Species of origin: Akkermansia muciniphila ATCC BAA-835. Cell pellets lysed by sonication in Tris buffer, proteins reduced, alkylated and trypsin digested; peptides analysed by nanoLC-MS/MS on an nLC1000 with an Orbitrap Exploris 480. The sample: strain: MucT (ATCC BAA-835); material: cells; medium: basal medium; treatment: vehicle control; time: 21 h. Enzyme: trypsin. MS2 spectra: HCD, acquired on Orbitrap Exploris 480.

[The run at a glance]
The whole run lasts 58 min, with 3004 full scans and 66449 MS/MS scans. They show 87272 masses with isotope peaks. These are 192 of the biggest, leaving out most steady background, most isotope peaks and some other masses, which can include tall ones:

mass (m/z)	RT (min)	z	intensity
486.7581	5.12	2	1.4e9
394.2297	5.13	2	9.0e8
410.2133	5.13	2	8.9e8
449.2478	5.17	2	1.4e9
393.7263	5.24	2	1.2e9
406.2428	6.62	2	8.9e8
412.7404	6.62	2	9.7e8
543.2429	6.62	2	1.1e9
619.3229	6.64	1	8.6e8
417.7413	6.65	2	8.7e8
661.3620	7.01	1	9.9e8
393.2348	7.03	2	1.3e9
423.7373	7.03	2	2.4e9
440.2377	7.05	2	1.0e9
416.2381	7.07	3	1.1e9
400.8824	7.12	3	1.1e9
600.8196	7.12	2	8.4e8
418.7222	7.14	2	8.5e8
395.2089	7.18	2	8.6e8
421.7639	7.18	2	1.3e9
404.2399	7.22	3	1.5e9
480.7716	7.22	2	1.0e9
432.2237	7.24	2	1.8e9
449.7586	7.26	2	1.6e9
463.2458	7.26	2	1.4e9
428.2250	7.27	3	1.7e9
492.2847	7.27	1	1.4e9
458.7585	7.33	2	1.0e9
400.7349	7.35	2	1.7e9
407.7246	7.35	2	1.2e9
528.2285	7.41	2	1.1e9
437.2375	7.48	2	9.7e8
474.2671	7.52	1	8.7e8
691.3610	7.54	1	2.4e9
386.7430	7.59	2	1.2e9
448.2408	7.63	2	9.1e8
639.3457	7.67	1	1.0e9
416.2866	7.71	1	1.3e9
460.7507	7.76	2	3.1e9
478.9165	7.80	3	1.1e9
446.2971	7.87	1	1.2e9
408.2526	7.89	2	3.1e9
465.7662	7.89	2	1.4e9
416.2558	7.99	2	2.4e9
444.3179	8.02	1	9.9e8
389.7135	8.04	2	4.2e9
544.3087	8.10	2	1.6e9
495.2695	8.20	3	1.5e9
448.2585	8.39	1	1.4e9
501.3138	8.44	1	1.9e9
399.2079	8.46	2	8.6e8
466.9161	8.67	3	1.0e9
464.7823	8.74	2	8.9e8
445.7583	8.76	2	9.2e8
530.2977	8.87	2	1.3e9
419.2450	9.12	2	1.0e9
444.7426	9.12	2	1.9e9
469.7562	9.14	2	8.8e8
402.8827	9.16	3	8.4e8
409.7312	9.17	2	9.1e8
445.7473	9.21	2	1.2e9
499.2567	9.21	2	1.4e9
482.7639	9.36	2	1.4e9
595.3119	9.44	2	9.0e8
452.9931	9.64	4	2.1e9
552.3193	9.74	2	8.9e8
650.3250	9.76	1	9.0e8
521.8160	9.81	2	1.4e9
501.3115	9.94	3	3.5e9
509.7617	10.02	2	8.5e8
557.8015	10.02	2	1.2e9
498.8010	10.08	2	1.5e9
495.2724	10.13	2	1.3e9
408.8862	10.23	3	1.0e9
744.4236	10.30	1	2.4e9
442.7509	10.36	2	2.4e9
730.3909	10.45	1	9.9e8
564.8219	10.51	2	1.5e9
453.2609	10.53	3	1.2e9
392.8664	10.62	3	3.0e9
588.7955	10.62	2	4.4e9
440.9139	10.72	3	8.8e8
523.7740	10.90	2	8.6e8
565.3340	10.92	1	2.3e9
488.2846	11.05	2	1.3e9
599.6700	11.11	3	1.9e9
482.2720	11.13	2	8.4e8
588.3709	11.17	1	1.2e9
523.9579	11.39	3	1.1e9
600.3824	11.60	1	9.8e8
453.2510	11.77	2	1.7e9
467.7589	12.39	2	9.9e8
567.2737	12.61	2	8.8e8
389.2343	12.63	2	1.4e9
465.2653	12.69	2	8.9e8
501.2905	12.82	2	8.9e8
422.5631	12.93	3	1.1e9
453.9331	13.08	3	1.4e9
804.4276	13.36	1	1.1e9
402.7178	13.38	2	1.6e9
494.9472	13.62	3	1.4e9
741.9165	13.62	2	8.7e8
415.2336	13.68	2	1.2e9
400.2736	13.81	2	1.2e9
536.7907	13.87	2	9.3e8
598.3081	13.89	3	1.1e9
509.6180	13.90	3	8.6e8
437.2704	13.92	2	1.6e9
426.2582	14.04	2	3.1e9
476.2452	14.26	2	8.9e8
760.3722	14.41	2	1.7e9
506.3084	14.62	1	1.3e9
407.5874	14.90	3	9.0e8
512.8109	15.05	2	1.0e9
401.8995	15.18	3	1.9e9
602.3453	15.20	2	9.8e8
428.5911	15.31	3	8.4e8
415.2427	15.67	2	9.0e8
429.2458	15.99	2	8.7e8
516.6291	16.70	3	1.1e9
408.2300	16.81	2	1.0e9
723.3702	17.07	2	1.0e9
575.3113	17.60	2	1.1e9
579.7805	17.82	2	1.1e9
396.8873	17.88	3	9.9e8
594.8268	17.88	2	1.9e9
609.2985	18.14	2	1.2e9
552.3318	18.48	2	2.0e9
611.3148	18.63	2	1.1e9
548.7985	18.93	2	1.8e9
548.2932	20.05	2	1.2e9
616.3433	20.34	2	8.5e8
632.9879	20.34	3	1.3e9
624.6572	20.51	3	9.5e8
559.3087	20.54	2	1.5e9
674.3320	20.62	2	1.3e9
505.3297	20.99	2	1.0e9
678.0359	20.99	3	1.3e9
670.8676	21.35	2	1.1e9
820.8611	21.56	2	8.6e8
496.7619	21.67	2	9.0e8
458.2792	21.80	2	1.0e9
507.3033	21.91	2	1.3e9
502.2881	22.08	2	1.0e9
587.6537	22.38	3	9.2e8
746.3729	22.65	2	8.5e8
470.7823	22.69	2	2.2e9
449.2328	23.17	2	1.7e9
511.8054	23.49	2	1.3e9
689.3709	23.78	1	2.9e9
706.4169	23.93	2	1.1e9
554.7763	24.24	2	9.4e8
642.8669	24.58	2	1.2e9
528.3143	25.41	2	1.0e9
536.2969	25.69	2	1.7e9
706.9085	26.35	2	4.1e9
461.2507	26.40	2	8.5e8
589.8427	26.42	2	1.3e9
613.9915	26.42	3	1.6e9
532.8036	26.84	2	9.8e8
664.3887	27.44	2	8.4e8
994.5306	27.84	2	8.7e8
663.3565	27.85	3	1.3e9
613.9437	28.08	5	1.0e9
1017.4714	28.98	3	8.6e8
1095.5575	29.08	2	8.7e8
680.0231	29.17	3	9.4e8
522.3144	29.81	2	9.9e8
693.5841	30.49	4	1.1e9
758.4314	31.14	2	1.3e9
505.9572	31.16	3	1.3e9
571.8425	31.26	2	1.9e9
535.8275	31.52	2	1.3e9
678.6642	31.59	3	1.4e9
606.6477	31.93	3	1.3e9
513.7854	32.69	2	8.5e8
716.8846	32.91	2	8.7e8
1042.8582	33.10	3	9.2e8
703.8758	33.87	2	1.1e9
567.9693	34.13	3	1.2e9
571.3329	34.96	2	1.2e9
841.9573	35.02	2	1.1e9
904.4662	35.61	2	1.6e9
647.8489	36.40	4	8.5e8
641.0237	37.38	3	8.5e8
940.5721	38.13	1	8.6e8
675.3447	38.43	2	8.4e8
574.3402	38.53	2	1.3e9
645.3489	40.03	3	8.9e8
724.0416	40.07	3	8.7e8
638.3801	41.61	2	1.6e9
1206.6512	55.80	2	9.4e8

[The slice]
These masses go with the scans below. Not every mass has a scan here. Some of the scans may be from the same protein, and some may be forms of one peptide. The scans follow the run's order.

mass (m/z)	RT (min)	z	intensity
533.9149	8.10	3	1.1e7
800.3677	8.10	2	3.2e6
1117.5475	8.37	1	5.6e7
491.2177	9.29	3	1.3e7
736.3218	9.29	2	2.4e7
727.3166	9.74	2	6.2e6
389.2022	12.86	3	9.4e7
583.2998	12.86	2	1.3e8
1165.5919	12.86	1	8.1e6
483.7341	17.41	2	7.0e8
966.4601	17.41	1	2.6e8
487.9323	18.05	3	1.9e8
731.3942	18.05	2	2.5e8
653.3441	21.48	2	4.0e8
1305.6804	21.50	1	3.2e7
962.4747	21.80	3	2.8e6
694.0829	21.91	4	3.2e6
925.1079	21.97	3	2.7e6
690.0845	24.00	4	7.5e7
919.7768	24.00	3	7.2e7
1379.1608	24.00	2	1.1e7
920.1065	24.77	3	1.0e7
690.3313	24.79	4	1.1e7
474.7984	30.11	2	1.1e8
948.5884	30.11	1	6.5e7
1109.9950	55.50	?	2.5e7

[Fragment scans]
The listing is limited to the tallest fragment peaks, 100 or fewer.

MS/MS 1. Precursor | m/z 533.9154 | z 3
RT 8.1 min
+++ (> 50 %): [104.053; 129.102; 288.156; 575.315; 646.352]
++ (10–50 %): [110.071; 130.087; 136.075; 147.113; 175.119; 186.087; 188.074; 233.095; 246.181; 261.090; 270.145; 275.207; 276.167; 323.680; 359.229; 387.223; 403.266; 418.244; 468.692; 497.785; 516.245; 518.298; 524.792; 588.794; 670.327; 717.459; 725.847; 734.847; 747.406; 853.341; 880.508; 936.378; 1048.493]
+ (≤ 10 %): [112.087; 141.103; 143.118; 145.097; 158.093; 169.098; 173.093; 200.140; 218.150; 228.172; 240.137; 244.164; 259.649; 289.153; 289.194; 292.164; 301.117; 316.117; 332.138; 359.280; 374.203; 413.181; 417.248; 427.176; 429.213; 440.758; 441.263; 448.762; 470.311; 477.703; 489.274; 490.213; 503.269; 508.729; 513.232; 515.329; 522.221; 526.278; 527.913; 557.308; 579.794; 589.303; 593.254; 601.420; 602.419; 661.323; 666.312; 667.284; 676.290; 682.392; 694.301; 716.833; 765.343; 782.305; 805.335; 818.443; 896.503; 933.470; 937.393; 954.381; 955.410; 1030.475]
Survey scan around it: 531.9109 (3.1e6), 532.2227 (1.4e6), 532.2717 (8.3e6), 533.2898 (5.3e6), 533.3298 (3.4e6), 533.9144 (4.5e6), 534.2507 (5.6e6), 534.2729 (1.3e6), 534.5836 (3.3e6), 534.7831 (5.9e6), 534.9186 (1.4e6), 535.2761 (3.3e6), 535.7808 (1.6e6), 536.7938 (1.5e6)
First choice: MEYKDDATAGN[Deamidated]GAKK (high)
Marked peaks: y1 at 147.113, y2 at 275.207, y4 at 403.266, y5 at 518.298, y5++ at 259.649, y6 at 575.315, y6++ at 288.156, y7 at 646.352, y7++ at 323.680, y8 at 747.406, y8++ at 374.203, y9 at 818.443, y10 at 933.470, y11 at 1048.493, y12++ at 588.794, y13++ at 670.327, y14++ at 734.847, b2 at 261.090, b5 at 667.284, b6 at 782.305, b7 at 853.341, b7++ at 427.176, b8 at 954.381, b8++ at 477.703, y1-H2O at 129.102, y1-NH3 at 130.087, y11-H2O at 1030.475, y11-NH3++ at 516.245, y12-H2O++ at 579.794, y13-H2O++ at 661.323, y14-H2O++ at 725.847, b8-H2O at 936.378, b8-H2O++ at 468.692, a2 at 233.095, p-H2O+++ at 527.913, int. AT-CO at 145.097, int. AT at 173.093, int. AK at 200.140, int. YK at 292.164, int. YKDD at 522.221, immonium M at 104.053, immonium Y at 136.075

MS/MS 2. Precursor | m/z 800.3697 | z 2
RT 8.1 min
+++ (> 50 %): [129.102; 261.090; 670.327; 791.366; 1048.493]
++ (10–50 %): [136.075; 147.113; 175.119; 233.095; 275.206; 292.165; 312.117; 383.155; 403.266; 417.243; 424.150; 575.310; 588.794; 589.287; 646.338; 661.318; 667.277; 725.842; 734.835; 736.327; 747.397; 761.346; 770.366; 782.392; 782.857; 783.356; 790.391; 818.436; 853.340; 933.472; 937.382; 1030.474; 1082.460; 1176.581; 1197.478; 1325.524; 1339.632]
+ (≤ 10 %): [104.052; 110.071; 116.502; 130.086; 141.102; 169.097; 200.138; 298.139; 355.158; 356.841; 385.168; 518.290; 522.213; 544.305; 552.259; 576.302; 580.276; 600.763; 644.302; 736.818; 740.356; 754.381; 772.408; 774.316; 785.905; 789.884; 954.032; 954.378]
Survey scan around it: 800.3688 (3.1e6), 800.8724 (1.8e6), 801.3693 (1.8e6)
Same neutral mass as scan 1, at another charge and at about the same time. Recurring here: scan 1's y6, y8, y9, y10, y11, y12++, y13++ and y14++.
First choice: MEYKDDATAGN[Deamidated]GAKK (high)
Marked peaks: y1 at 147.113, y2 at 275.206, y4 at 403.266, y5 at 518.290, y6 at 575.310, y8 at 747.397, y9 at 818.436, y10 at 933.472, y11 at 1048.493, y12 at 1176.581, y12++ at 588.794, y13 at 1339.632, y13++ at 670.327, y14++ at 734.835, b2 at 261.090, b3 at 424.150, b4 at 552.259, b5 at 667.277, b7 at 853.340, b8 at 954.378, b10 at 1082.460, b11 at 1197.478, b13 at 1325.524, y1-H2O at 129.102, y1-NH3 at 130.086, y11-H2O at 1030.474, y12-NH3++ at 580.276, y13-H2O++ at 661.318, y14-H2O++ at 725.842, a2 at 233.095, p-H2O++ at 791.366, int. AK at 200.138, int. YK at 292.165, immonium M at 104.052, immonium Y at 136.075

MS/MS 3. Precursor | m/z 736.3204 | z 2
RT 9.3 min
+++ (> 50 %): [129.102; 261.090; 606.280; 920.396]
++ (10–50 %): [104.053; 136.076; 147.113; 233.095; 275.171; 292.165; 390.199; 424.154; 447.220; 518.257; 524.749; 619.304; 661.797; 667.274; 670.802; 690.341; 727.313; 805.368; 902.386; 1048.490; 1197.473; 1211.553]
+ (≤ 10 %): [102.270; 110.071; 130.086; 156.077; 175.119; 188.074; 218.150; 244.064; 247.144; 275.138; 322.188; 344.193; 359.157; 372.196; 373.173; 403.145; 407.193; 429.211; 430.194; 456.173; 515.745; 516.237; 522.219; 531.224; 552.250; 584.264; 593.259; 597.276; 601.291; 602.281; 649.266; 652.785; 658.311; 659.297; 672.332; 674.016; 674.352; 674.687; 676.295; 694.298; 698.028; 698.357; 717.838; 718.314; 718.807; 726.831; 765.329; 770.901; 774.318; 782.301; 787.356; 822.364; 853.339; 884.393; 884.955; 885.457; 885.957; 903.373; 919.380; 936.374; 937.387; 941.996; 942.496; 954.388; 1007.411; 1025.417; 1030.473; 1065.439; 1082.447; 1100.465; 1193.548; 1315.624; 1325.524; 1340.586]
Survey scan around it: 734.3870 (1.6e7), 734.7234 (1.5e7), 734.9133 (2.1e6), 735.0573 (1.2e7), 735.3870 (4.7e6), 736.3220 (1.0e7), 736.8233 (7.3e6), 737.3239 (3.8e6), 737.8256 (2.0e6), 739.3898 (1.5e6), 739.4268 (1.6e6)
Compared with scan 1, the neutral mass is about 128.10 Da lighter. The peaks in common include that scan's b2, b5, b6, b7, b8 and y1. Moved by the same mass: that scan's y4 to 275.171 (y3 here), y5 to 390.199 (y4 here), y6 to 447.220 (y5 here), y7 to 518.257 (y6 here), y8 to 619.304 (y7 here).
First choice: MEYKDDATAGN[Deamidated]GAK (high)
Marked peaks: y1 at 147.113, y2 at 218.150, y3 at 275.171, y4 at 390.199, y5 at 447.220, y6 at 518.257, y7 at 619.304, y8 at 690.341, y9 at 805.368, y10 at 920.396, y11 at 1048.490, y11++ at 524.749, y12 at 1211.553, y12++ at 606.280, y13 at 1340.586, y13++ at 670.802, b2 at 261.090, b3 at 424.154, b4 at 552.250, b5 at 667.274, b6 at 782.301, b7 at 853.339, b8 at 954.388, b9 at 1025.417, b10 at 1082.447, b11 at 1197.473, b13 at 1325.524, y1-H2O at 129.102, y1-NH3 at 130.086, y4-NH3 at 373.173, y5-NH3 at 430.194, y7-H2O at 601.291, y7-NH3 at 602.281, y8-H2O at 672.332, y9-H2O at 787.356, y10-H2O at 902.386, y10-NH3 at 903.373, y11-H2O at 1030.473, y11-H2O++ at 515.745, y11-NH3++ at 516.237, y12-H2O at 1193.548, y12-H2O++ at 597.276, y13-H2O++ at 661.797, b5-H2O at 649.266, b8-H2O at 936.374, b9-H2O at 1007.411, a2 at 233.095, p-H2O++ at 727.313, int. YK at 292.165, int. KDD at 359.157, int. DDAT at 403.145, int. YKD at 407.193, int. YKDD at 522.219, immonium M at 104.053, immonium Y at 136.076

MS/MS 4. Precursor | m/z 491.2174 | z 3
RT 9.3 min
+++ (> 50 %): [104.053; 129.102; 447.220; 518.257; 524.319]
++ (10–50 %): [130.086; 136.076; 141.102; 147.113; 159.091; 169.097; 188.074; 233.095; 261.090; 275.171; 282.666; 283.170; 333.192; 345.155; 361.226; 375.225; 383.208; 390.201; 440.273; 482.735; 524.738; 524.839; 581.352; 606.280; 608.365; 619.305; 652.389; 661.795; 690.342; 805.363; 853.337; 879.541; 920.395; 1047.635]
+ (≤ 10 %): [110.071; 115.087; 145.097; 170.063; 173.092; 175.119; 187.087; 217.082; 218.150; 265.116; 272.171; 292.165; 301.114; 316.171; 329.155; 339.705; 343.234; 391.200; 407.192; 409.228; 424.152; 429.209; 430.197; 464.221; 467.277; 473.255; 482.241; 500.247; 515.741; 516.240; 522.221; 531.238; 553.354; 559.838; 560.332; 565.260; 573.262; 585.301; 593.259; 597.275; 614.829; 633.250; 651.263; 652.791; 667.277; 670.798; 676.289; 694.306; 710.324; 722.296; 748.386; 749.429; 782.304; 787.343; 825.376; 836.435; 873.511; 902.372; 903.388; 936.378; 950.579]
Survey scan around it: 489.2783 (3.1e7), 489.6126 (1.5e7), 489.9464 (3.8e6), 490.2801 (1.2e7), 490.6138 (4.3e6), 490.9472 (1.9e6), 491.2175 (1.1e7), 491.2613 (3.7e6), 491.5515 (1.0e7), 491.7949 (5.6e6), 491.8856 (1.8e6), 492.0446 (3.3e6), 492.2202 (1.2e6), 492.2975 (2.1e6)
Same neutral mass as scan 3, in a different charge state and at about the same time. The peaks in common include scan 3's y5, y6, y7, y8, y9, y10, y12++ and y13++.
First choice: MEYKDDATAGN[Deamidated]GAK (high)
Marked peaks: y1 at 147.113, y2 at 218.150, y3 at 275.171, y4 at 390.201, y5 at 447.220, y6 at 518.257, y7 at 619.305, y8 at 690.342, y9 at 805.363, y10 at 920.395, y12++ at 606.280, y13++ at 670.798, b2 at 261.090, b3 at 424.152, b5 at 667.277, b6 at 782.304, b7 at 853.337, y1-H2O at 129.102, y1-NH3 at 130.086, y4-NH3++ at 187.087, y5-NH3 at 430.197, y11-H2O++ at 515.741, y11-NH3++ at 516.240, y12-H2O++ at 597.275, y13-H2O++ at 661.795, b8-H2O at 936.378, a2 at 233.095, int. AT-CO at 145.097, int. AT at 173.092, int. YK at 292.165, int. AGN[Deamidated]G at 301.114, int. YKD at 407.192, int. YKDD at 522.221, immonium M at 104.053, immonium Y at 136.076

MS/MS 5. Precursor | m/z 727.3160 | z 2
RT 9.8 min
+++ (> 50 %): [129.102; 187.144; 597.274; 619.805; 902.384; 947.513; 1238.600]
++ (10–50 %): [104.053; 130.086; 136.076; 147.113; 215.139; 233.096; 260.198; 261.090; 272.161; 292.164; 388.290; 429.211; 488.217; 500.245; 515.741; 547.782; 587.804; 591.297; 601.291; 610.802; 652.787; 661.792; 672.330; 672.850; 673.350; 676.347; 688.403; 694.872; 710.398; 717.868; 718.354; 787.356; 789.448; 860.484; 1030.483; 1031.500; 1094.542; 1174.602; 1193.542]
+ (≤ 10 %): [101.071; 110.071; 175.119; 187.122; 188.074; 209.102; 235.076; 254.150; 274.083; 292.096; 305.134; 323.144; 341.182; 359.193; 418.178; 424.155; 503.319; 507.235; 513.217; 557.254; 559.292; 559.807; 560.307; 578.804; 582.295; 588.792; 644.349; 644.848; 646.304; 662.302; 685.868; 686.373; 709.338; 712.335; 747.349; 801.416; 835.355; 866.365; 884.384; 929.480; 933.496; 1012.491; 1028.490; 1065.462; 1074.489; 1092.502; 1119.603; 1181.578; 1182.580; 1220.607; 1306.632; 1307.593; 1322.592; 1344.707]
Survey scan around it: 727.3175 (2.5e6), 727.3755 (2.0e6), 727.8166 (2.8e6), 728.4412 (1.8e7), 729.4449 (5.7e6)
Relative to scan 3, this peptide measures about 18.01 Da lighter. The peaks in common include that scan's b2, b3 and y1. Shifted by that mass: that scan's y5 to 429.211, y6 to 500.245, y7 to 601.291, y8 to 672.330, y9 to 787.356.
First choice: MEYKDDATAGN[Ammonia-loss]GAK (medium)
Marked peaks: y1 at 147.113, y5 at 429.211, y6 at 500.245, y7 at 601.291, y8 at 672.330, y9 at 787.356, y10 at 902.384, y11 at 1030.483, y11++ at 515.741, y12 at 1193.542, y12++ at 597.274, y13 at 1322.592, y13++ at 661.792, b2 at 261.090, b3 at 424.155, b9++ at 513.217, y1-H2O at 129.102, y1-NH3 at 130.086, y10-H2O at 884.384, y11-NH3++ at 507.235, y13-H2O++ at 652.787, a2 at 233.096, immonium M at 104.053, immonium Y at 136.076

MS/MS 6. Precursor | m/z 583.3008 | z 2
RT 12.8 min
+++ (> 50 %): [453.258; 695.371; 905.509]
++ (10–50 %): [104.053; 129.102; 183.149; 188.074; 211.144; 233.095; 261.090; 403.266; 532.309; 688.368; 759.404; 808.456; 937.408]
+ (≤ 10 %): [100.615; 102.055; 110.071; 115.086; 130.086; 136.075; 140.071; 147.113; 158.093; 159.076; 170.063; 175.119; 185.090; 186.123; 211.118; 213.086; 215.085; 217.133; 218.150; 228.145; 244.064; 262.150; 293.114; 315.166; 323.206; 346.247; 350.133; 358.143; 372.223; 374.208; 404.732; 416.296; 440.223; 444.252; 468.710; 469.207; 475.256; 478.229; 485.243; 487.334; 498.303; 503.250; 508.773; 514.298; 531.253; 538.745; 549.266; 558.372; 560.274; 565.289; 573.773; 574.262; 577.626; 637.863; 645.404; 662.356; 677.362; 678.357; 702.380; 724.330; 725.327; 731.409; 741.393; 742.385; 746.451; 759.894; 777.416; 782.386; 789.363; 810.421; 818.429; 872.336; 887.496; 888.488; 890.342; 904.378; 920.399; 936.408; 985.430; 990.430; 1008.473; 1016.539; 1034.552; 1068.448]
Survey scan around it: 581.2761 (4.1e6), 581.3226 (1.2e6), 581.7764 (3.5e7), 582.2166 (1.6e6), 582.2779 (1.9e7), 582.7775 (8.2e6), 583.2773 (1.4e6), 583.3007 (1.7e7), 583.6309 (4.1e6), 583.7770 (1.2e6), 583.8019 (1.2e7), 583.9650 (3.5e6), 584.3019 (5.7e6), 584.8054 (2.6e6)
First choice: MEPIYEGKAK (high)
Marked peaks: y1 at 147.113, y2 at 218.150, y3 at 346.247, y4 at 403.266, y5 at 532.309, y6 at 695.371, y7 at 808.456, y7++ at 404.732, y8 at 905.509, y8++ at 453.258, y9 at 1034.552, b2 at 261.090, b3 at 358.143, y1-H2O at 129.102, y1-NH3 at 130.086, y5-H2O at 514.298, y6-H2O at 677.362, y8-H2O at 887.496, y8-NH3 at 888.488, y8-H2O++ at 444.252, y9-H2O at 1016.539, y9-H2O++ at 508.773, a2 at 233.095, int. PI-CO at 183.149, int. GK at 186.123, int. PI at 211.144, int. YE at 293.114, int. EGK at 315.166, int. YEG at 350.133, int. PIY at 374.208, int. YEGK at 478.229, int. EPIY at 503.250, int. PIYEG at 560.274, int. PIYEGK at 688.368, immonium E at 102.055, immonium M at 104.053, immonium Y at 136.075

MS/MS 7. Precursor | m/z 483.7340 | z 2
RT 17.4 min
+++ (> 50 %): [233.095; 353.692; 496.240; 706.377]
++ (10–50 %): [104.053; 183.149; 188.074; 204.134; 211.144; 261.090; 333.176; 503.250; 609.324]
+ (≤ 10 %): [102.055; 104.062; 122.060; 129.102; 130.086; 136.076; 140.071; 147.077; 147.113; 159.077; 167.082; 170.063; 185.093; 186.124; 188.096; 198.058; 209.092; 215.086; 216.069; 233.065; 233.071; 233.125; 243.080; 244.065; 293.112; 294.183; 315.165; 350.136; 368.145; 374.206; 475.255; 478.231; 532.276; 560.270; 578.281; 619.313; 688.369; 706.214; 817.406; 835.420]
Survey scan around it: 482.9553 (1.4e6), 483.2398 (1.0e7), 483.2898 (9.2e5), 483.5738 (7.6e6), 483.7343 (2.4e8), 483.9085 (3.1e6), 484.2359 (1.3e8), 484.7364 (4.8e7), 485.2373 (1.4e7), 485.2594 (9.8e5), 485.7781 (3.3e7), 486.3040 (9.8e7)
Against scan 6, this peptide measures about 199.13 Da lighter. Shared peaks include that scan's b2 and y1. Moved by the same mass: that scan's y4 to 204.134 (y2 here), y5 to 333.176 (y3 here), y6 to 496.240 (y4 here), y7 to 609.324 (y5 here), y8 to 706.377 (y6 here).
First choice: MEPIYEGK (high)
Marked peaks: y1 at 147.113, y2 at 204.134, y3 at 333.176, y4 at 496.240, y5 at 609.324, y6 at 706.377, y6++ at 353.692, y7 at 835.420, b2 at 261.090, y1-H2O at 129.102, y1-NH3 at 130.086, y2-H2O at 186.124, y3-H2O at 315.165, y4-H2O at 478.231, y6-H2O at 688.369, y7-H2O at 817.406, b2-H2O at 243.080, a2 at 233.095, int. PI-CO at 183.149, int. PI at 211.144, int. YE at 293.112, int. YEG at 350.136, int. PIY at 374.206, int. EPIY at 503.250, int. PIYEG at 560.270, immonium E at 102.055, immonium M at 104.053, immonium Y at 136.076

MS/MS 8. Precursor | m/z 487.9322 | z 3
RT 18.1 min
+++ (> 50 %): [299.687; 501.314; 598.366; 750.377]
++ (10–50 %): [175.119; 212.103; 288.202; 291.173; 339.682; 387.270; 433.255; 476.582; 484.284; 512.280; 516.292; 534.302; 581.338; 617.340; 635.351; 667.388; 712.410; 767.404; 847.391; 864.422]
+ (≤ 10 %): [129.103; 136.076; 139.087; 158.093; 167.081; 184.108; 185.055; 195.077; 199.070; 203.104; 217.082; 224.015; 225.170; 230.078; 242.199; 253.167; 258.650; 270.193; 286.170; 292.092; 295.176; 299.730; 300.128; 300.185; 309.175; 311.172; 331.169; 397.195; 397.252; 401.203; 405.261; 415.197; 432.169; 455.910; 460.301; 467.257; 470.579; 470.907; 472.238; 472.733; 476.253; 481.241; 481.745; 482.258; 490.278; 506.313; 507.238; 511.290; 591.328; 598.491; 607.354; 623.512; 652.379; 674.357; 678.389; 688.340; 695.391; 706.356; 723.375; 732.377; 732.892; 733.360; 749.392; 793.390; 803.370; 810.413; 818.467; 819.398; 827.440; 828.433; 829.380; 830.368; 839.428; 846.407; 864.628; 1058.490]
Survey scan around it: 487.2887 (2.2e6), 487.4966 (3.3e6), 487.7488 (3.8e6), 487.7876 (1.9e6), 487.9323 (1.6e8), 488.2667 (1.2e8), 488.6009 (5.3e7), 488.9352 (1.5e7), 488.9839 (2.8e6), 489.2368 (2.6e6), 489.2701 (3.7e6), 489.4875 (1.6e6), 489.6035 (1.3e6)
First choice: RLYTTDNPNVLR (high)
Marked peaks: y1 at 175.119, y2 at 288.202, y3 at 387.270, y4 at 501.314, y5 at 598.366, y5++ at 299.687, y6 at 712.410, y7 at 827.440, b2 at 270.193, b3 at 433.255, b4 at 534.302, b5 at 635.351, b6 at 750.377, b7 at 864.422, b8++ at 481.241, y1-NH3 at 158.093, y4-NH3 at 484.284, y5-NH3 at 581.338, y5-NH3++ at 291.173, y7-NH3 at 810.413, b2-NH3 at 253.167, b4-H2O at 516.292, b4-H2O++ at 258.650, b5-H2O at 617.340, b5-H2O++ at 309.175, b7-H2O at 846.407, b7-NH3 at 847.391, b8-H2O++ at 472.238, b9-NH3 at 1058.490, a2 at 242.199, a3 at 405.261, a5 at 607.354, p-NH3+++ at 482.258, int. NP-CO at 184.108, int. TD-H2O at 199.070, int. TT at 203.104, int. NP at 212.103, int. TD at 217.082, int. DN at 230.078, int. PNV at 311.172, int. TTDN at 432.169, immonium Y at 136.076

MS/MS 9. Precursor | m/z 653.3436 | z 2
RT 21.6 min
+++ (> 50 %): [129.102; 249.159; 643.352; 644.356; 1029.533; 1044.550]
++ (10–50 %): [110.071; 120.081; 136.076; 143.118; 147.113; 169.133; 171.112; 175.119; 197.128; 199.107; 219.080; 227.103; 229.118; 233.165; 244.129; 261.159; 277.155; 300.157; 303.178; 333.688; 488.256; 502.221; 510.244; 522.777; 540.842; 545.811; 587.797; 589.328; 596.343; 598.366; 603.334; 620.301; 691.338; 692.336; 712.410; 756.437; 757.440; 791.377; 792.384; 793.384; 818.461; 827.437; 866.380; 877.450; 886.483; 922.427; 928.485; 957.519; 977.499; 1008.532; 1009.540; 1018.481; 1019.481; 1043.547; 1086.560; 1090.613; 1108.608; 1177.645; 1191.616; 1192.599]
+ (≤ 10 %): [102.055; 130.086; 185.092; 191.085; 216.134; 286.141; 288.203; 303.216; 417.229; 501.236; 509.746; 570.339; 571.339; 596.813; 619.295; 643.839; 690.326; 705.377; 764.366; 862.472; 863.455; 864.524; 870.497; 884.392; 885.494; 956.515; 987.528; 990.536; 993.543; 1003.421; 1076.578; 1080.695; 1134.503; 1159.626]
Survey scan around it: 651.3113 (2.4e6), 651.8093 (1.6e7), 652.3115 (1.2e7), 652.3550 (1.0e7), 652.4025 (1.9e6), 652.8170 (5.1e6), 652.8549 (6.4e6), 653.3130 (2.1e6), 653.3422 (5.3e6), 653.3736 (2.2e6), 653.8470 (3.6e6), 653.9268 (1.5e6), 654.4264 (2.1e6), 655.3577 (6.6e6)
Against scan 8, the neutral mass is about 156.10 Da lighter. The peaks in common include that scan's y1, y2, y5, y6 and y7. Moved by the same mass: that scan's b3 to 277.155 (b2 here).
First choice: LYTTDNPNVLR (high)
Marked peaks: y1 at 175.119, y2 at 288.203, y5 at 598.366, y6 at 712.410, y7 at 827.437, y8 at 928.485, y9 at 1029.533, y10 at 1192.599, b2 at 277.155, b9 at 1018.481, y10-H2O++ at 587.797, a2 at 249.159, immonium Y at 136.076

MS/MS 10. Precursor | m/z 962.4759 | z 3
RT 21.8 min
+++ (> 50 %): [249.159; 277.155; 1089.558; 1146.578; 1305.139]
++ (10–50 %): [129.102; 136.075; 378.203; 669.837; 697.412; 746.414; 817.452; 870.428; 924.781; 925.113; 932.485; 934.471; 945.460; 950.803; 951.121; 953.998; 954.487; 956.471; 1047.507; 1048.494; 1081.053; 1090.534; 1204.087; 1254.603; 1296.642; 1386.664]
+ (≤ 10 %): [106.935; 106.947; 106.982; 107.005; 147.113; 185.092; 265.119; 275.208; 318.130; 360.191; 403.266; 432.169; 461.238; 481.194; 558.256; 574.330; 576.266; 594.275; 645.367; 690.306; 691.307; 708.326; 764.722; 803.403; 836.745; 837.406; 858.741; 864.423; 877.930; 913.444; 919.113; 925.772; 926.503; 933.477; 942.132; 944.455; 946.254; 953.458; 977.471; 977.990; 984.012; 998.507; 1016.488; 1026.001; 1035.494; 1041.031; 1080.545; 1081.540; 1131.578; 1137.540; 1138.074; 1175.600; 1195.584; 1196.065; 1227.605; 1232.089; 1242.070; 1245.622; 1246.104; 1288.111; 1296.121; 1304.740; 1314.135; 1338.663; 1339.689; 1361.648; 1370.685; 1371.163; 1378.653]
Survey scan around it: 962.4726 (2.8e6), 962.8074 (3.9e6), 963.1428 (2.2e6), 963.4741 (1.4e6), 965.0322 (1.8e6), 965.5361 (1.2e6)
Against scan 2, this peptide measures about 1285.68 Da heavier. Shared peaks include scan 2's y1, y2 and y4.
First choice: LYTTDNPNVLRMEYKDDATAGNGAKK (high)
Marked peaks: y1 at 147.113, y2 at 275.208, y4 at 403.266, y6 at 574.330, y7 at 645.367, y8 at 746.414, y9 at 817.452, y10 at 932.485, y11 at 1047.507, y12 at 1175.600, y13 at 1338.663, y13++ at 669.837, y16++ at 877.930, y17++ at 934.471, y18++ at 984.012, y19++ at 1041.031, y20++ at 1089.558, y21++ at 1146.578, y22++ at 1204.087, y23++ at 1254.603, y23+++ at 836.745, y24++ at 1305.139, y24+++ at 870.428, y25++ at 1386.664, y25+++ at 924.781, b2 at 277.155, b3 at 378.203, b5 at 594.275, b6 at 708.326, b10 at 1131.578, b16++ at 977.471, b22++ at 1242.070, y1-H2O at 129.102, y20-H2O++ at 1080.545, y22-NH3++ at 1195.584, y23-NH3++ at 1246.104, y24-H2O++ at 1296.121, b3-H2O at 360.191, b4-H2O at 461.238, b5-H2O at 576.266, b6-H2O at 690.306, b25-NH3++ at 1361.648, a2 at 249.159, p-H2O+++ at 956.471, int. YT at 265.119, int. TTD at 318.130, int. TTDN at 432.169, int. YTTD at 481.194, immonium Y at 136.075, y25+++ iso1 at 925.113, y20-H2O++ iso1 at 1081.053

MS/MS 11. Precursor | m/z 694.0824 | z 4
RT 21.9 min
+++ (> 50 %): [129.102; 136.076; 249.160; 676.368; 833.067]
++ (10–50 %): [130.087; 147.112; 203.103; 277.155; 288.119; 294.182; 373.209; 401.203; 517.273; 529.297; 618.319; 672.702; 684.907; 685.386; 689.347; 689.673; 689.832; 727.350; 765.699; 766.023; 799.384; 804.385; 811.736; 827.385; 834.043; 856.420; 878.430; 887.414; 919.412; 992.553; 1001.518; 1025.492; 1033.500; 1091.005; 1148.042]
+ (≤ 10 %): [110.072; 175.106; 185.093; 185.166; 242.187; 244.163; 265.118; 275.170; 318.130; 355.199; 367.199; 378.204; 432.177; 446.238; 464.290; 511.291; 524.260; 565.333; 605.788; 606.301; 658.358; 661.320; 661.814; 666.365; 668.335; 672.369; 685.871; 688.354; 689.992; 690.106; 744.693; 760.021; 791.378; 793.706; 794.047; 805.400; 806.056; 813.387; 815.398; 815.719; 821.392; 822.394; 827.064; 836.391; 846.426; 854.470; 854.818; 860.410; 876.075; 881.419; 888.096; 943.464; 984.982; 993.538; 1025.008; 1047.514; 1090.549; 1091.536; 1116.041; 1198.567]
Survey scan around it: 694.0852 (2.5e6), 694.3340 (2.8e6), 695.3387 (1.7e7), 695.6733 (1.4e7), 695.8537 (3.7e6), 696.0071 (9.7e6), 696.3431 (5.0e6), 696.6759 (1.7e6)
Against scan 10, the neutral mass is about 112.11 Da lighter. Recurring here: scan 10's b2, b3 and y1. Shifted by that mass, divided by the ion's charge: that scan's y17++ to 878.430 (y16++ here), y19++ to 984.982 (y18++ here), y20++ to 1033.500 (y19++ here), y22++ to 1148.042 (y21++ here), y23++ to 1198.567 (y22++ here).
First choice: LYTTDNPNVLRM[Oxidation]EYKDDATAGNGAK (high)
Marked peaks: y1 at 147.112, y3 at 275.170, y5 at 446.238, y6 at 517.273, y7 at 618.319, y8 at 689.347, y9 at 804.385, y11 at 1047.514, y11++ at 524.260, y12++ at 605.788, y16++ at 878.430, y18++ at 984.982, y19++ at 1033.500, y20+++ at 727.350, y21++ at 1148.042, y21+++ at 765.699, y22++ at 1198.567, y22+++ at 799.384, y23+++ at 833.067, y24+++ at 887.414, b2 at 277.155, b3 at 378.204, b8 at 919.412, y1-H2O at 129.102, y1-NH3 at 130.087, y16-CH4SO++ at 846.426, y19-NH3++ at 1025.008, y21-CH4SO++ at 1116.041, a2 at 249.160, p-NH3++++ at 689.832, int. TT-CO at 175.106, int. TT-H2O at 185.093, int. TT at 203.103, int. YT at 265.118, int. DAT at 288.119, int. TTD at 318.130, immonium Y at 136.076

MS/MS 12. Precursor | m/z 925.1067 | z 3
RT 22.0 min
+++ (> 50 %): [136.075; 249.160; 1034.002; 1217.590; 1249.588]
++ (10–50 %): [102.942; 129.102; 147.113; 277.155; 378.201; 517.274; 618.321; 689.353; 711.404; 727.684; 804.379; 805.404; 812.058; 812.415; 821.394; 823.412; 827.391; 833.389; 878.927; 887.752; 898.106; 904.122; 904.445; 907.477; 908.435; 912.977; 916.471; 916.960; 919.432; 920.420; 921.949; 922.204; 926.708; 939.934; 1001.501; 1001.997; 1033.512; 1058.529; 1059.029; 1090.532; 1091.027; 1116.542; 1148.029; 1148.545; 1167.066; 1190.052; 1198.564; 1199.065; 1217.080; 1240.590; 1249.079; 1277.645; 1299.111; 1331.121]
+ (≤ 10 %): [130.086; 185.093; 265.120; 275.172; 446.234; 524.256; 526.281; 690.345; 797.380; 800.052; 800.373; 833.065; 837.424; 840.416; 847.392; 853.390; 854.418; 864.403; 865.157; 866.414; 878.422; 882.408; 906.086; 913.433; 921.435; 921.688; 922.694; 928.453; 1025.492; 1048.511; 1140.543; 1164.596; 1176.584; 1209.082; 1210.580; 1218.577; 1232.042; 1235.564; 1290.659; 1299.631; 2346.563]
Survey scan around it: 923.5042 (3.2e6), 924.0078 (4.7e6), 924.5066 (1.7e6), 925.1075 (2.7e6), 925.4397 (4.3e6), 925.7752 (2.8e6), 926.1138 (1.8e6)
The same neutral mass as scan 11, in a different charge state and at about the same time. Shared peaks include that scan's y8, y9, y11++, y16++, y19++, y21++, y22++ and y23+++.
First choice: LYTTDNPNVLRM[Oxidation]EYKDDATAGNGAK (high)
Marked peaks: y1 at 147.113, y3 at 275.172, y5 at 446.234, y6 at 517.274, y7 at 618.321, y8 at 689.353, y9 at 804.379, y11++ at 524.256, y12 at 1210.580, y16++ at 878.422, y19++ at 1033.512, y20++ at 1090.532, y21++ at 1148.029, y22++ at 1198.564, y23++ at 1249.079, y23+++ at 833.065, b2 at 277.155, b3 at 378.201, b8 at 919.432, y1-H2O at 129.102, y1-NH3 at 130.086, y19-CH4SO++ at 1001.501, y20-CH4SO++ at 1058.529, y22-NH3++ at 1190.052, y23-CH4SO++ at 1217.080, y23-NH3++ at 1240.590, a2 at 249.160, immonium Y at 136.075, y16++ iso1 at 878.927, y19-CH4SO++ iso1 at 1001.997, y20-CH4SO++ iso1 at 1059.029, y22++ iso1 at 1199.065

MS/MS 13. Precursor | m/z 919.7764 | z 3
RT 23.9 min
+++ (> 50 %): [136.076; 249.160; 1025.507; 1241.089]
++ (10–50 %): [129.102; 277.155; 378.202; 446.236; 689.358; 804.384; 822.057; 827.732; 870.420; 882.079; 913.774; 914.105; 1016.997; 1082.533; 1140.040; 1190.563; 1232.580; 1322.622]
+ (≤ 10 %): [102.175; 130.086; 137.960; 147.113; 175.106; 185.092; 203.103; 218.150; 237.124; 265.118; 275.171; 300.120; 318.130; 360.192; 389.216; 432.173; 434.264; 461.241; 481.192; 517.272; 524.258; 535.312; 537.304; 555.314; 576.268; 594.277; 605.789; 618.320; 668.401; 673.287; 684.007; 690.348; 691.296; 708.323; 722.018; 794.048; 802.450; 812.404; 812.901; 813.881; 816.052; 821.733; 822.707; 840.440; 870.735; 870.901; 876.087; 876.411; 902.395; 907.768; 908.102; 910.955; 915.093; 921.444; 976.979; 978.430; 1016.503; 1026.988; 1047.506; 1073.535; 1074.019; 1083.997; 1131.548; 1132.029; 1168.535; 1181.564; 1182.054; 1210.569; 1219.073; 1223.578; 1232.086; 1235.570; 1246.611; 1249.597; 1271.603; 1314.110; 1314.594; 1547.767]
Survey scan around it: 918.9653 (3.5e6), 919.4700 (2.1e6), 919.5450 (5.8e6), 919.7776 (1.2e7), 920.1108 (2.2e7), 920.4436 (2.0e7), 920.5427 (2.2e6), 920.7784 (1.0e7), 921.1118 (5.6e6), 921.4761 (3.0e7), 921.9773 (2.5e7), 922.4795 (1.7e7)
Compared with scan 12, the neutral mass is about 15.99 Da lighter. Recurring here: scan 12's y3, y5, y6, y7, y8, y9, y11++ and y12. Moved by the same mass, divided by the ion's charge: that scan's y16++ to 870.420, y19++ to 1025.507, y20++ to 1082.533, y21++ to 1140.040, y22++ to 1190.563.
First choice: LYTTDNPNVLRMEYKDDATAGNGAK (high)
Marked peaks: y1 at 147.113, y2 at 218.150, y3 at 275.171, y4 at 389.216, y5 at 446.236, y6 at 517.272, y7 at 618.320, y8 at 689.358, y9 at 804.384, y11 at 1047.506, y11++ at 524.258, y12 at 1210.569, y12++ at 605.789, y15++ at 813.881, y16++ at 870.420, y18++ at 976.979, y19++ at 1025.507, y20++ at 1082.533, y21++ at 1140.040, y22++ at 1190.563, y22+++ at 794.048, y23++ at 1241.089, y23+++ at 827.732, y24++ at 1322.622, y24+++ at 882.079, b2 at 277.155, b3 at 378.202, b5 at 594.277, b6 at 708.323, y1-H2O at 129.102, y1-NH3 at 130.086, y19-H2O++ at 1016.503, y19-NH3++ at 1016.997, y20-NH3++ at 1074.019, y22-H2O++ at 1181.564, y22-NH3++ at 1182.054, y23-H2O++ at 1232.086, y23-NH3++ at 1232.580, y24-NH3++ at 1314.110, b3-H2O at 360.192, b4-H2O at 461.241, b5-H2O at 576.268, b6-NH3 at 691.296, b8-NH3 at 902.395, b15-H2O++ at 910.955, a2 at 249.160, p-H2O+++ at 913.774, p-NH3+++ at 914.105, int. TT-CO at 175.106, int. TT-H2O at 185.092, int. TT at 203.103, int. YT-CO at 237.124, int. YT at 265.118, int. TTD-H2O at 300.120, int. TTD at 318.130, int. TTDN at 432.173, int. YTTD at 481.192, immonium Y at 136.076

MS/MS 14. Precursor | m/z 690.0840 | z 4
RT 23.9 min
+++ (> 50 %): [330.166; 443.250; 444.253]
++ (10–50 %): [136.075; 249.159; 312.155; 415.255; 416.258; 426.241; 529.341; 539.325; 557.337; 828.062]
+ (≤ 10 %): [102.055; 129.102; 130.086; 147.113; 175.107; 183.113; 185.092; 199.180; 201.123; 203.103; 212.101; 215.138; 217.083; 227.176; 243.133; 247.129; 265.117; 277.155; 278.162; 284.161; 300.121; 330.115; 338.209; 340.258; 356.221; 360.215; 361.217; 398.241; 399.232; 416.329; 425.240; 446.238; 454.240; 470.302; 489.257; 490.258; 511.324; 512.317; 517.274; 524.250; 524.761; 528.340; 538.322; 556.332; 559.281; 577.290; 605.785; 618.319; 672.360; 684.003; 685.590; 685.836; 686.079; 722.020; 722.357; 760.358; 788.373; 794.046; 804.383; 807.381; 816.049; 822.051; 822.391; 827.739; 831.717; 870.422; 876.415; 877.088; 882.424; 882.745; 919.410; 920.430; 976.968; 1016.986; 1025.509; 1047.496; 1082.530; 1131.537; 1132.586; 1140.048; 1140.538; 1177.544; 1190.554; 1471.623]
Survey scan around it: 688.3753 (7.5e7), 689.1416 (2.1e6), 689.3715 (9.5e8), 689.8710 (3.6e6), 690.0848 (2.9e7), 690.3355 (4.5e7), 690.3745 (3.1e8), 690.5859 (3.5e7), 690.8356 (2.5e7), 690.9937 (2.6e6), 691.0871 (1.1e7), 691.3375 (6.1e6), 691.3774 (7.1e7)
Same neutral mass as scan 13, at another charge and at about the same time. Recurring here: that scan's y16++, y18++, y19++, y20++, y21++, y22++, y22+++ and y23+++.
First choice: LYTTDNPNVLRMEYKDDATAGNGAK (high)
Marked peaks: y1 at 147.113, y5 at 446.238, y6 at 517.274, y7 at 618.319, y9 at 804.383, y11 at 1047.496, y11++ at 524.250, y12++ at 605.785, y16++ at 870.422, y18++ at 976.968, y19++ at 1025.509, y19+++ at 684.003, y20++ at 1082.530, y20+++ at 722.020, y21++ at 1140.048, y21+++ at 760.358, y22++ at 1190.554, y22+++ at 794.046, y23+++ at 827.739, b2 at 277.155, b8 at 919.410, y1-H2O at 129.102, y1-NH3 at 130.086, y2-NH3 at 201.123, y19-NH3++ at 1016.986, y21-NH3++ at 1131.537, a2 at 249.159, p-H2O++++ at 685.590, p-NH3++++ at 685.836, immonium E at 102.055, immonium Y at 136.075, y20+++ iso1 at 722.357

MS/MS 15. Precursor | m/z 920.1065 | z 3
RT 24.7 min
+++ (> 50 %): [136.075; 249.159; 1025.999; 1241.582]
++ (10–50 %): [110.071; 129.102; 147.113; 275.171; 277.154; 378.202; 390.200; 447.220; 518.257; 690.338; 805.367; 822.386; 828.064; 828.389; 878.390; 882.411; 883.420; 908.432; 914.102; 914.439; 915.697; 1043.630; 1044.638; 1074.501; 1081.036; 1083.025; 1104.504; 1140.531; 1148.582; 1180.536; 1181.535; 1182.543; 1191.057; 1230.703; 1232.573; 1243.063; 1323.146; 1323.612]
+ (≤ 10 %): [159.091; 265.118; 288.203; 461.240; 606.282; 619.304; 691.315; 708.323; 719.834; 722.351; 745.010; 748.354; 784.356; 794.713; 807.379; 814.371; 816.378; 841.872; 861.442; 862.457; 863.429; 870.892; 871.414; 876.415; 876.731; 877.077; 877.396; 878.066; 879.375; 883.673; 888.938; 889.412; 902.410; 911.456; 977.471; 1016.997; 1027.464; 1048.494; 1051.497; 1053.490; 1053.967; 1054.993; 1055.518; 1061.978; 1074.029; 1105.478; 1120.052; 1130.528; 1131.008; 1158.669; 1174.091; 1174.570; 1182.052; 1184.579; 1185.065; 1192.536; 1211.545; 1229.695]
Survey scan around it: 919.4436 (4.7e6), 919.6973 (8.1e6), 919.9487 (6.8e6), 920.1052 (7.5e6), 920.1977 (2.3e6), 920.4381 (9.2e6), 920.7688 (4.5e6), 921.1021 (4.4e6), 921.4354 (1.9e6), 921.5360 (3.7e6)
Relative to scan 13, this peptide measures about 0.99 Da heavier. Shared peaks include that scan's b2, b3, b6, y1 and y3. Moved by the same mass: scan 13's y4 to 390.200, y5 to 447.220, y6 to 518.257, y7 to 619.304, y8 to 690.338.
First choice: LYTTDNPNVLRMEYKDDATAGN[Deamidated]GAK (high)
Marked peaks: y1 at 147.113, y3 at 275.171, y4 at 390.200, y5 at 447.220, y6 at 518.257, y7 at 619.304, y8 at 690.338, y11 at 1048.494, y12 at 1211.545, y12++ at 606.282, y15++ at 814.371, y19++ at 1025.999, y20++ at 1083.025, y21++ at 1140.531, y22++ at 1191.057, y23++ at 1241.582, y24+++ at 882.411, b2 at 277.154, b3 at 378.202, b6 at 708.323, b7 at 805.367, b16++ at 977.471, b21++ at 1185.065, y1-H2O at 129.102, y19-H2O++ at 1016.997, y20-NH3++ at 1074.501, y22-H2O++ at 1182.052, y22-NH3++ at 1182.543, y23-H2O++ at 1232.573, b4-H2O at 461.240, b15-NH3++ at 911.456, b18-NH3++ at 1061.978, a2 at 249.159, p-H2O+++ at 914.102, p-NH3+++ at 914.439, int. YT at 265.118, immonium Y at 136.075

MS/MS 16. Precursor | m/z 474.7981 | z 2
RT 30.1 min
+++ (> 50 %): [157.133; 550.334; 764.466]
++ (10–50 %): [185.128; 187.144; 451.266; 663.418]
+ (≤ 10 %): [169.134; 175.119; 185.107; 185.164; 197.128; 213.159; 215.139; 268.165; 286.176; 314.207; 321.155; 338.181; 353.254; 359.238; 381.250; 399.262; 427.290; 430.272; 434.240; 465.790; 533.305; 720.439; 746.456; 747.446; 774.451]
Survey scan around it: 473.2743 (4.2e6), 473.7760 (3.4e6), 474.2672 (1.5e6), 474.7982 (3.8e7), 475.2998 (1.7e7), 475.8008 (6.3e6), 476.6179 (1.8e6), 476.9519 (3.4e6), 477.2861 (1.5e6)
First choice: AITLVIYR (high)
Marked peaks: y1 at 175.119, y2 at 338.181, y3 at 451.266, y4 at 550.334, y5 at 663.418, y6 at 764.466, b2 at 185.128, b3 at 286.176, b4 at 399.262, y2-NH3 at 321.155, y3-NH3 at 434.240, y4-NH3 at 533.305, y6-H2O at 746.456, y6-NH3 at 747.446, y7-H2O++ at 430.272, b3-H2O at 268.165, b4-H2O at 381.250, a2 at 157.133, p-H2O++ at 465.790, int. LV-CO at 185.164, int. IT-CO at 187.144, int. IT-H2O at 197.128, int. LV at 213.159, int. IT at 215.139, int. TLV at 314.207, int. ITLV at 427.290

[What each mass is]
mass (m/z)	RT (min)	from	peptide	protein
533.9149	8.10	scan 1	MEYKDDATAGN[Deamidated]GAKK	purC
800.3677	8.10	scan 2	MEYKDDATAGN[Deamidated]GAKK	purC
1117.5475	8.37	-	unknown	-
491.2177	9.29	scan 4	MEYKDDATAGN[Deamidated]GAK	purC
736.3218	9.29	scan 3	MEYKDDATAGN[Deamidated]GAK	purC
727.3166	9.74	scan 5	MEYKDDATAGN[Ammonia-loss]GAK (uncertain)	purC, if the peptide is right
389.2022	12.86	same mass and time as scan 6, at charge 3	MEPIYEGKAK	purC
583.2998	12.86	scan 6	MEPIYEGKAK	purC
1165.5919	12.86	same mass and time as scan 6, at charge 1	MEPIYEGKAK	purC
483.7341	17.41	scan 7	MEPIYEGK	purC
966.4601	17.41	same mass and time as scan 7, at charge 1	MEPIYEGK	purC
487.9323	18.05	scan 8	RLYTTDNPNVLR	purC
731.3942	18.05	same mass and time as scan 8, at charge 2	RLYTTDNPNVLR	purC
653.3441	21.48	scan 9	LYTTDNPNVLR	purC
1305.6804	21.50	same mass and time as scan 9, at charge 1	LYTTDNPNVLR	purC
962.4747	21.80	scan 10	LYTTDNPNVLRMEYKDDATAGNGAKK	purC
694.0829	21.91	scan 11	LYTTDNPNVLRM[Oxidation]EYKDDATAGNGAK	purC
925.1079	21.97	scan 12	LYTTDNPNVLRM[Oxidation]EYKDDATAGNGAK	purC
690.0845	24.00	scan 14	LYTTDNPNVLRMEYKDDATAGNGAK	purC
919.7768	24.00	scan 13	LYTTDNPNVLRMEYKDDATAGNGAK	purC
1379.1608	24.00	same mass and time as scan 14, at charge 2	LYTTDNPNVLRMEYKDDATAGNGAK	purC
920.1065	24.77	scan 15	LYTTDNPNVLRMEYKDDATAGN[Deamidated]GAK	purC
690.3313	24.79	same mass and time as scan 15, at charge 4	LYTTDNPNVLRMEYKDDATAGN[Deamidated]GAK	purC
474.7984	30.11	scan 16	AITLVIYR	purC
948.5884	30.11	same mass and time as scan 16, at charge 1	AITLVIYR	purC
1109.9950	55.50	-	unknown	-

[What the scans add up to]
- Scans 1, 2, 3, 4, 6, 7, 8, 9, 10, 11, 12, 13, 14, 15 and 16: 9 peptides of Phosphoribosylaminoimidazole-succinocarboxamide synthase (purC, B2UP00). These scans cover residues 1-37 and 49-56 of its 236 residues. Scan 5 may belong here too.